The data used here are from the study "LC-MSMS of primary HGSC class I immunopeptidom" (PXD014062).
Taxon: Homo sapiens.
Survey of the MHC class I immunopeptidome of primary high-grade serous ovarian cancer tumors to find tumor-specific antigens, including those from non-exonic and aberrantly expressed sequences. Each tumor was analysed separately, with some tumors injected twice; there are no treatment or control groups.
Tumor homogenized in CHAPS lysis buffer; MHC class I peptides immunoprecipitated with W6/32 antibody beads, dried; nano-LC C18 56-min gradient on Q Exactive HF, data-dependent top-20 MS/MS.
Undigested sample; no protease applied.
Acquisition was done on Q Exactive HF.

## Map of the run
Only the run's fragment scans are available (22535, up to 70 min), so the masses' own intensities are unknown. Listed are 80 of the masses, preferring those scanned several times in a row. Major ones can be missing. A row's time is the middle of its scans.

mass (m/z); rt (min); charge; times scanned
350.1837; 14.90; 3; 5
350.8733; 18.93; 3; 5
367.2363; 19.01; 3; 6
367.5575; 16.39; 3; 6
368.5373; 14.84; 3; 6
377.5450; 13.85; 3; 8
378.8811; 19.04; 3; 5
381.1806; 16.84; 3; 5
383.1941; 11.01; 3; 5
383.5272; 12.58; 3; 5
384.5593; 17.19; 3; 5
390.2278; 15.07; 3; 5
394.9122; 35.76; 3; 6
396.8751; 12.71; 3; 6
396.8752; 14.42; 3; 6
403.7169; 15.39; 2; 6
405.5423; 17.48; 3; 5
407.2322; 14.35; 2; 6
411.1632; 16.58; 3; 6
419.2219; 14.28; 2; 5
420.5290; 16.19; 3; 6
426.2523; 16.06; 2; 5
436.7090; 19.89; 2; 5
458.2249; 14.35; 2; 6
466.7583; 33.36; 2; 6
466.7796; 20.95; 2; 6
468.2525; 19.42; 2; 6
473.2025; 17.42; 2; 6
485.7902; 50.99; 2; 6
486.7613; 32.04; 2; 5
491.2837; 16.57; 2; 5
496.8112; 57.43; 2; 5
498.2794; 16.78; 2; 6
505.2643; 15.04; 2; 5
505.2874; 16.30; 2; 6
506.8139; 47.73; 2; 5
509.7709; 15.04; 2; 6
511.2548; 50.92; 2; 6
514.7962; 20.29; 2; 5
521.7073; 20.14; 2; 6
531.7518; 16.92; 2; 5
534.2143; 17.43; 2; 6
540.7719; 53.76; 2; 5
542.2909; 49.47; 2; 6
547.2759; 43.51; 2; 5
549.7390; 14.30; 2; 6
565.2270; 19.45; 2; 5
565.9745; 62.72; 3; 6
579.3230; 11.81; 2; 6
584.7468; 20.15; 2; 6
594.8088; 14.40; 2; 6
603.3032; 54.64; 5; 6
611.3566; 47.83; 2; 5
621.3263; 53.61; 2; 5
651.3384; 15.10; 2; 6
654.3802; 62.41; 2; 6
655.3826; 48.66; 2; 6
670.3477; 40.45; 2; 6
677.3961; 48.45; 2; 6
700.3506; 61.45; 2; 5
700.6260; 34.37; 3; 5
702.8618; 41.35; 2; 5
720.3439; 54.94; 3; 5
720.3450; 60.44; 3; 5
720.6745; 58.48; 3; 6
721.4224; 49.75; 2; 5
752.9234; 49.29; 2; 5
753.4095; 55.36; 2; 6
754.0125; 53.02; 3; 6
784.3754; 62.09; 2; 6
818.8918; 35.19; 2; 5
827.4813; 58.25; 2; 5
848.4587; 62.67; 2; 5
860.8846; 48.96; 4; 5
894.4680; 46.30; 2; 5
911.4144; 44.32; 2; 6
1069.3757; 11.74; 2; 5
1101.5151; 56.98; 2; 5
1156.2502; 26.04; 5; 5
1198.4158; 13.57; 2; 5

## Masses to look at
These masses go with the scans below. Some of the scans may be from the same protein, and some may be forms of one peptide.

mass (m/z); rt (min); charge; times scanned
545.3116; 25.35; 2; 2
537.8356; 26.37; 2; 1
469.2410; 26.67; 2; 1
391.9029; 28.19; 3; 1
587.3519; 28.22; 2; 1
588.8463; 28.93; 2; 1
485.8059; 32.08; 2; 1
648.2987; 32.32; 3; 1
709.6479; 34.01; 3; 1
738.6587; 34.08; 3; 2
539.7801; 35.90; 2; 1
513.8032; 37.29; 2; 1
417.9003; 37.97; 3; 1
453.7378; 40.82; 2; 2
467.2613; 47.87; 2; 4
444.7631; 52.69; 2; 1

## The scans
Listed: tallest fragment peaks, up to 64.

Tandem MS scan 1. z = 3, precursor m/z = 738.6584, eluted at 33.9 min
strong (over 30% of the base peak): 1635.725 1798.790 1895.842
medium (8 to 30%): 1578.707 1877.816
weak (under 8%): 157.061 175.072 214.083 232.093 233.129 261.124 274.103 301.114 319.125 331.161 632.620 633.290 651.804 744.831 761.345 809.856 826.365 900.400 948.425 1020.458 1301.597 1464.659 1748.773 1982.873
Best candidate: SSGSPYGGGYGSGGGSGGYGSRRF (fairly high)
Assigned peaks:
157.061  b2-H2O
175.072  b2
214.083  b3-H2O
232.093  b3
233.129  int. PY-CO
261.124  int. PY
301.114  b4-H2O
319.125  b4
761.345  y16++
809.856  y18-NH3++
948.425  y20++
1020.458  y22++
1301.597  y14
1464.659  y15
1578.707  y17
1635.725  y18
1798.790  y19
1877.816  y20-H2O
1895.842  y20
1982.873  y21

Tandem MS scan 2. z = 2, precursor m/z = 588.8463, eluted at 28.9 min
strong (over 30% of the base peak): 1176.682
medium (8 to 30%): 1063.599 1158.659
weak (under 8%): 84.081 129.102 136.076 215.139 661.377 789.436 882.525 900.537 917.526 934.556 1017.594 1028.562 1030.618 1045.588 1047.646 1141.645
Best candidate: ELKQRARYL (high)
Assigned peaks:
84.081  K-NH3 immonium
136.076  Y immonium
215.139  a2
661.377  y5-NH3
789.436  y6-NH3
882.525  b7
917.526  y7-NH3
934.556  y7
1017.594  a8
1028.562  b8-NH3
1030.618  y8-NH3
1045.588  b8
1047.646  y8
1176.682  parent

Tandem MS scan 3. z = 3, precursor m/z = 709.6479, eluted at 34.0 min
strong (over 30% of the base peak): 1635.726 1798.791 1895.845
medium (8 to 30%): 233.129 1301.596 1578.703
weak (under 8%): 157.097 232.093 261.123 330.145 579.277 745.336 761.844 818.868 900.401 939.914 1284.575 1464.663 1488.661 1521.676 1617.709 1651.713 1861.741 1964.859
Against scan 1, this peptide measures about 87.03 Da lighter. Shared peaks include that scan's y14, y15, y17, y18, y19 and y20. Shifted by that mass: that scan's b4 to 232.093 (b3 here).
Best candidate: SGSPYGGGYGSGGGSGGYGSRRF (fairly high)
Assigned peaks:
232.093  b3
233.129  int. PY-CO
261.123  int. PY
579.277  y12++
939.914  y20-NH3++
1284.575  y14-NH3
1301.596  y14
1464.663  y15
1521.676  y16
1578.703  y17
1617.709  y18-H2O
1635.726  y18
1798.791  y19
1895.845  y20
1964.859  y21-H2O

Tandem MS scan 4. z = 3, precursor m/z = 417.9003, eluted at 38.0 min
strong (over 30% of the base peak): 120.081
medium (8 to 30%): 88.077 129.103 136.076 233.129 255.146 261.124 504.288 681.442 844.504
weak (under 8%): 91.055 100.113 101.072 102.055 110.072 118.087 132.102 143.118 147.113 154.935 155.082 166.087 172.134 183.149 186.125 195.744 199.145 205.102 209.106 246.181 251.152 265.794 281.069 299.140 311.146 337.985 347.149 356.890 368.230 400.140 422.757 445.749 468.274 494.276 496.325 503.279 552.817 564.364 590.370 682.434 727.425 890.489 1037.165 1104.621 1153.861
Best candidate: FPYYGKKLHV (high)
Assigned peaks:
110.072  H immonium
118.087  y1
120.081  F immonium
136.076  Y immonium
186.125  int. GK
233.129  int. PY-CO
251.152  int. LH
255.146  y2
261.124  int. PY
368.230  y3
422.757  y7++
496.325  y4
504.288  y8++
552.817  y9++
681.442  y6
844.504  y7
1104.621  y9

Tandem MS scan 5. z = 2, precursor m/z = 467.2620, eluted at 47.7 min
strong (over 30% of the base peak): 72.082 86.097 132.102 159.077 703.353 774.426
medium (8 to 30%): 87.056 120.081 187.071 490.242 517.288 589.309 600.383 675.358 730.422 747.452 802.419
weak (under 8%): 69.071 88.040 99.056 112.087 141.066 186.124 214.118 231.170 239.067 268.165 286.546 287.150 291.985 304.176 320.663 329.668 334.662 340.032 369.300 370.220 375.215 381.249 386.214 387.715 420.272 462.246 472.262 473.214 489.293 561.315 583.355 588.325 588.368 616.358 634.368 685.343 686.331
Best candidate: DAFRVNVI (high)
Assigned peaks:
72.082  V immonium
86.097  L/I immonium
87.056  N immonium
88.040  a1
112.087  R-NH3 immonium
120.081  F immonium
132.102  y1
159.077  a2
186.124  int. VN-CO
187.071  b2
214.118  int. VN
231.170  y2
304.176  int. FR
370.220  int. RVN
375.215  int. AFR
462.246  a4
473.214  b4-NH3
490.242  b4
517.288  int. FRVN
561.315  a5
583.355  y5-NH3
589.309  b5
600.383  y5
675.358  a6
685.343  b6-H2O
686.331  b6-NH3
703.353  b6
730.422  y6-NH3
747.452  y6
774.426  a7
802.419  b7

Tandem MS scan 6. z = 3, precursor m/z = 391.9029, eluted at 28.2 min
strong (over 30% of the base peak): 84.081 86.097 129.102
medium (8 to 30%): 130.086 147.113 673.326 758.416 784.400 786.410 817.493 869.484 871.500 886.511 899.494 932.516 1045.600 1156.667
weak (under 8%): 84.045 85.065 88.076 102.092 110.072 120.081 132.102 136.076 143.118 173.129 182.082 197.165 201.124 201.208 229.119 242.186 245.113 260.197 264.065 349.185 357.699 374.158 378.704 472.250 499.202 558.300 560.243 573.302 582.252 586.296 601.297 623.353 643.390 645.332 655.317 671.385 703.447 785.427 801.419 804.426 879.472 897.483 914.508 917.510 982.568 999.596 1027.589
Best candidate: KLDNSRSILK (high)
Assigned peaks:
84.081  K-NH3 immonium
86.097  L/I immonium
129.102  y1-H2O
130.086  y1-NH3
147.113  y1
242.186  b2
260.197  y2
349.185  b6-NH3++
357.699  b6++
703.447  y6
784.400  b7-NH3
801.419  b7
817.493  y7
886.511  a8
897.483  b8-NH3
914.508  b8
932.516  y8
999.596  a9
1027.589  b9
1045.600  y9

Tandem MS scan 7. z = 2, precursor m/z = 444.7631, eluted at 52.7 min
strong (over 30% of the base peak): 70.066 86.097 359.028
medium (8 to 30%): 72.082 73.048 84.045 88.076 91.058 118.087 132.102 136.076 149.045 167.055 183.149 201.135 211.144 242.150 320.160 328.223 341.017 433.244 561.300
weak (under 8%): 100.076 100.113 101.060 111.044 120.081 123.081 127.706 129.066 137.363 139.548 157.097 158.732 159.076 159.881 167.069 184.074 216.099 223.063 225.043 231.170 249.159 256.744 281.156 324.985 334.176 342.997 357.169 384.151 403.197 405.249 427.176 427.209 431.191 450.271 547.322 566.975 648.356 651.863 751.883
Best candidate: VGYLQPLV (fairly high)
Assigned peaks:
70.066  P immonium
72.082  V immonium
84.045  Q-NH3 immonium
86.097  L/I immonium
100.076  y1-H2O
118.087  y1
136.076  Y immonium
157.097  b2
183.149  int. PL-CO
211.144  int. PL
231.170  y2
242.150  int. LQ
320.160  b3
328.223  y3
334.176  int. GYL
405.249  a4
433.244  b4
561.300  b5

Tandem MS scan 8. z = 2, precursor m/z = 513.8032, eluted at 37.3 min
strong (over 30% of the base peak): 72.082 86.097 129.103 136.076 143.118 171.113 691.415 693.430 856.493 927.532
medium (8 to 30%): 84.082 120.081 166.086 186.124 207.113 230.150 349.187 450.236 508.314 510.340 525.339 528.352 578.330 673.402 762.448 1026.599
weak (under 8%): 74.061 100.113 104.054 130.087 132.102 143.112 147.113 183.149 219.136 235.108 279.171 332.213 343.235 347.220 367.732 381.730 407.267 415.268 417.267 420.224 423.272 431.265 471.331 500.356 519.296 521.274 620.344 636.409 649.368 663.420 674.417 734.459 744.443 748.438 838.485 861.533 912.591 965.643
Best candidate: VAYGKTKIF (high)
Assigned peaks:
72.082  V immonium
74.061  T immonium
84.082  K-NH3 immonium
86.097  L/I immonium
120.081  F immonium
136.076  Y immonium
143.118  a2
166.086  y1
171.113  b2
186.124  int. GK
207.113  int. AY-CO
230.150  int. KT
235.108  int. AY
279.171  y2
343.235  int. TKI
347.220  y6++
349.187  int. YGK
407.267  y3
415.268  int. GKTK
420.224  int. AYGK
431.265  b8++
450.236  int. YGKT
471.331  int. KTKI
508.314  y4
519.296  b5
620.344  b6
636.409  y5
693.430  y6
748.438  b7
838.485  y7-H2O
856.493  y7
927.532  y8
1026.599  parent

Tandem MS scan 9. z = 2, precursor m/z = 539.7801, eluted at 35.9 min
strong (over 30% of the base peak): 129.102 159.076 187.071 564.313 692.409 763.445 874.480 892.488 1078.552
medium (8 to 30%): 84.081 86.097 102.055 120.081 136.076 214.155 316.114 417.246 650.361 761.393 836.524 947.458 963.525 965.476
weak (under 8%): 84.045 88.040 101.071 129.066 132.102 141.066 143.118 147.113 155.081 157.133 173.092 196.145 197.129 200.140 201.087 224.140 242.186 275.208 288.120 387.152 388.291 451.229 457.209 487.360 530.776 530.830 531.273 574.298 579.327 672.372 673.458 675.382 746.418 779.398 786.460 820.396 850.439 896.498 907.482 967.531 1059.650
Best candidate: DAEAKFREI (high)
Assigned peaks:
84.045  E-H2O immonium
84.081  K-NH3 immonium
86.097  L/I immonium
88.040  a1
102.055  E immonium
120.081  F immonium
132.102  y1
159.076  a2
173.092  int. AE-CO
187.071  b2
200.140  int. AK
201.087  int. AE
288.120  a3
316.114  b3
387.152  b4
417.246  y3
530.776  parent-H2O++
564.313  y4
675.382  y5-NH3
692.409  y5
746.418  y6-NH3
763.445  y6
874.480  y7-H2O
892.488  y7
947.458  b8
963.525  y8
1078.552  parent

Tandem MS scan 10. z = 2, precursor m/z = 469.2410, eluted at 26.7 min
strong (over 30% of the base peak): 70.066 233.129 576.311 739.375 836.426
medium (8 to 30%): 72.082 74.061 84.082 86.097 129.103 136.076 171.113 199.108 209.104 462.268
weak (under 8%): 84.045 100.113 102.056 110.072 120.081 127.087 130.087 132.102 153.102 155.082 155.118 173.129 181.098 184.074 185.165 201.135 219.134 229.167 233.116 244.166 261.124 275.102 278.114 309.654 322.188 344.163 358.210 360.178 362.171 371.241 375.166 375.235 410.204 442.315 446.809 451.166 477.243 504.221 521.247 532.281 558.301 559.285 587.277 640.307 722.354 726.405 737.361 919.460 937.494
Best candidate: TPYNSRTV (high)
Assigned peaks:
70.066  P immonium
72.082  V immonium
74.061  a1
136.076  Y immonium
171.113  a2
181.098  b2-H2O
199.108  b2
219.134  y2
233.129  int. PY-CO
261.124  int. PY
278.114  int. YN
344.163  b3-H2O
358.210  y3-NH3
360.178  b6++
362.171  b3
375.166  int. PYN
375.235  y3
410.204  y7-NH3++
462.268  y4
521.247  int. YNSR
558.301  y5-H2O
559.285  y5-NH3
576.311  y5
722.354  y6-NH3
739.375  y6
836.426  y7

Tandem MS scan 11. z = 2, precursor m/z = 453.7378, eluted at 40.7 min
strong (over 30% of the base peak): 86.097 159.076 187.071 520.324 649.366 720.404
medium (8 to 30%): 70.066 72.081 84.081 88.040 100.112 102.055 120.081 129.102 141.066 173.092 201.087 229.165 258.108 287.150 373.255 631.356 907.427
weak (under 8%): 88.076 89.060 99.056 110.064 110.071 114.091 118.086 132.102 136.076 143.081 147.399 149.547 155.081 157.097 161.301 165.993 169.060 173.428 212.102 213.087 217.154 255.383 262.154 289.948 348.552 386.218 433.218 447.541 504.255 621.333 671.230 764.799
Best candidate: DAAEFRVV (high)
Assigned peaks:
72.081  V immonium
88.040  a1
102.055  E immonium
118.086  y1
120.081  F immonium
143.081  int. AA
159.076  a2
169.060  b2-H2O
173.092  int. AE-CO
187.071  b2
201.087  int. AE
217.154  y2
258.108  b3
373.255  y3
433.218  int. EFR
504.255  int. AEFR
520.324  y4
631.356  y5-H2O
649.366  y5
720.404  y6

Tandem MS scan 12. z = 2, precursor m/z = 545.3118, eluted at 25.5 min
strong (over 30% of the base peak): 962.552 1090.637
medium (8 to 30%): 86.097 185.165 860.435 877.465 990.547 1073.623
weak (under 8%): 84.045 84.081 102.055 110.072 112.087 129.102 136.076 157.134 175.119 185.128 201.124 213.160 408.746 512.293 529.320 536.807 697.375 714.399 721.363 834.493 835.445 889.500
Best candidate: VIYGQPRTR (fairly high); alternatively IVYGQPRTR (very low)
Another sequence also explains some of the peaks.
Assigned peaks for the leading candidate:
84.045  Q-NH3 immonium
86.097  L/I immonium
112.087  R-NH3 immonium
136.076  Y immonium
175.119  y1
185.165  a2
213.160  b2
512.293  y4-NH3
529.320  y4
697.375  y6-NH3
714.399  y6
860.435  y7-NH3
877.465  y7
990.547  y8

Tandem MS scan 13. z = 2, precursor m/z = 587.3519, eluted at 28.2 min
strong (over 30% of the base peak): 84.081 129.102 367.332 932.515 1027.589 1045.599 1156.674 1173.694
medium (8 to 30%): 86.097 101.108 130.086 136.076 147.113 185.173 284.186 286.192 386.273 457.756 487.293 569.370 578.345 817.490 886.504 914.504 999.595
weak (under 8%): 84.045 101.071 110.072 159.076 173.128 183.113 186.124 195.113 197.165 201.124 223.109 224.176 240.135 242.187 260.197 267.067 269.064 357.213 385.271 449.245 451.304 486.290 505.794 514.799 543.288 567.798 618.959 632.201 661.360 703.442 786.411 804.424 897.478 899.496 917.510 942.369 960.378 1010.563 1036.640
Same neutral mass as scan 6, at another charge and at about the same time. Shared peaks include that scan's b8, b9, y1, y2, y6, y7, y8 and y9.
Best candidate: KLDNSRSILK (high)
Assigned peaks:
84.081  K-NH3 immonium
86.097  L/I immonium
101.108  a1
129.102  y1-H2O
130.086  y1-NH3
147.113  y1
224.176  b2-H2O
242.187  b2
260.197  y2
357.213  b3
449.245  b8-NH3++
457.756  b8++
578.345  parent-H2O++
703.442  y6
817.490  y7
886.504  a8
897.478  b8-NH3
914.504  b8
932.515  y8
999.595  a9
1010.563  b9-NH3
1027.589  b9
1045.599  y9
1173.694  parent

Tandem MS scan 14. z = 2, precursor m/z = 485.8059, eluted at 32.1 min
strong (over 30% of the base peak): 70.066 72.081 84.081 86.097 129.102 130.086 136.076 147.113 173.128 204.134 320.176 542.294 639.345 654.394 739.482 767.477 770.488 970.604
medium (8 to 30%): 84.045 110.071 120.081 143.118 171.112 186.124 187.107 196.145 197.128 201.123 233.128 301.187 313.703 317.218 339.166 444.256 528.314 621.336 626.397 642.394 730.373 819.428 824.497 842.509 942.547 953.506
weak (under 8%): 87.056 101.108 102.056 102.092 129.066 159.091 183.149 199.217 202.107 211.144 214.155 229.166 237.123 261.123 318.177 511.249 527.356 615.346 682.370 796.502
Best candidate: TVLRPSLGK (high)
Assigned peaks:
70.066  P immonium
72.081  V immonium
84.081  K-NH3 immonium
86.097  L/I immonium
101.108  K immonium
129.102  y1-H2O
130.086  y1-NH3
147.113  y1
173.128  a2
186.124  y2-H2O
187.107  y2-NH3
201.123  b2
204.134  y2
317.218  y3
626.397  a6
654.394  b6
739.482  a7
767.477  b7
770.488  y7
796.502  a8
824.497  b8
970.604  parent

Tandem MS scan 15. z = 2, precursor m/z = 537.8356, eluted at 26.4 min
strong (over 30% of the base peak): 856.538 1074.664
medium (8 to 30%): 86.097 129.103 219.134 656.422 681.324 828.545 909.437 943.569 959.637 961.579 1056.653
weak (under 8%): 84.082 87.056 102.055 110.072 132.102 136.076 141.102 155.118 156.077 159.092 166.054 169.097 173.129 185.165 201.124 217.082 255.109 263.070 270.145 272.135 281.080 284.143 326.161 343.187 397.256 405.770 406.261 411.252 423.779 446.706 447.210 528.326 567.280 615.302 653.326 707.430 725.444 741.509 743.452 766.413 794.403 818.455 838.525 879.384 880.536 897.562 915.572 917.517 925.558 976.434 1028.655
Best candidate: DRKKKSISL (high)
Assigned peaks:
84.082  K-NH3 immonium
86.097  L/I immonium
132.102  y1
201.124  y2-H2O
219.134  y2
255.109  b2-NH3
272.135  b2
528.326  b4
656.422  b5
725.444  b6-H2O
743.452  b6
828.545  a7
838.525  b7-H2O
856.538  b7
915.572  a8
925.558  b8-H2O
943.569  b8
959.637  y8
1074.664  parent

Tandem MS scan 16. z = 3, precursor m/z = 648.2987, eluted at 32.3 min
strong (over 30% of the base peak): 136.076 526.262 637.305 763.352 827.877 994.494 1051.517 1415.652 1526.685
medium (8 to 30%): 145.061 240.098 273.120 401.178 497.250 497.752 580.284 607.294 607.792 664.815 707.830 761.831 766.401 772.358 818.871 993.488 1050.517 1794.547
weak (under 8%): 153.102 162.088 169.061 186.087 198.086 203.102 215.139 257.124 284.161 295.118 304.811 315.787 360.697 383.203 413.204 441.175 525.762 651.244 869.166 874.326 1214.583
Best candidate: SGQQQSNYGPMKGGSFGGR (high)
Assigned peaks:
136.076  Y immonium
145.061  b2
186.087  int. GQ
257.124  int. QQ
273.120  b3
383.203  y8++
401.178  b4
497.250  y10++
525.762  y11++
580.284  y6
607.294  y12++
637.305  y7
707.830  y14++
763.352  y15-NH3++
993.488  y10
1050.517  y11

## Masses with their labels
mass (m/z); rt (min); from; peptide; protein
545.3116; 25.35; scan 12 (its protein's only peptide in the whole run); VIYGQPRTR; SPTLC3 (rests on one peptide)
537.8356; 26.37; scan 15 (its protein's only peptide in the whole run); DRKKKSISL; SLA (rests on one peptide)
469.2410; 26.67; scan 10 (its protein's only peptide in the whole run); TPYNSRTV; SLC6A6 (rests on one peptide)
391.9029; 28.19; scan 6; KLDNSRSILK; CTDNEP1
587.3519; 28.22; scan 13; KLDNSRSILK; CTDNEP1
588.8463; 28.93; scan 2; ELKQRARYL; EEF2
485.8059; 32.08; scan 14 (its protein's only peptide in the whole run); TVLRPSLGK; WEE2 (rests on one peptide)
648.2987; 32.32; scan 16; SGQQQSNYGPMKGGSFGGR; HNRNPA3
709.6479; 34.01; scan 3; SGSPYGGGYGSGGGSGGYGSRRF; HNRNPA3
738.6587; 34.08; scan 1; SSGSPYGGGYGSGGGSGGYGSRRF; HNRNPA3
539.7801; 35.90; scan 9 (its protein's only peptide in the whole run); DAEAKFREI; DNAJB9 (rests on one peptide)
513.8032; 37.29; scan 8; VAYGKTKIF; MYO1D
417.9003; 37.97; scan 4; FPYYGKKLHV; ATP1B3
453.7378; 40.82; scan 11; DAAEFRVV; MYO1D
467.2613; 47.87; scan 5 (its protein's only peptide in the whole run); DAFRVNVI; AP2M1 (rests on one peptide)
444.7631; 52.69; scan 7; VGYLQPLV; ATP1B3

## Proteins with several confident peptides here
- Scans 1, 3 and 16: 3 peptides of Heterogeneous nuclear ribonucleoprotein A3 (HNRNPA3, P51991). These scans cover residues 336-378 of its 378 residues.
- Scans 4 and 7: 2 peptides of Sodium/potassium-transporting ATPase subunit beta-3 (ATP1B3, P54709). These scans cover residues 215-231 of its 279 residues.
- Scans 8 and 11: 2 peptides of Unconventional myosin-Id (MYO1D, O94832). These scans cover residues 243-250 and 672-680 of its 1006 residues.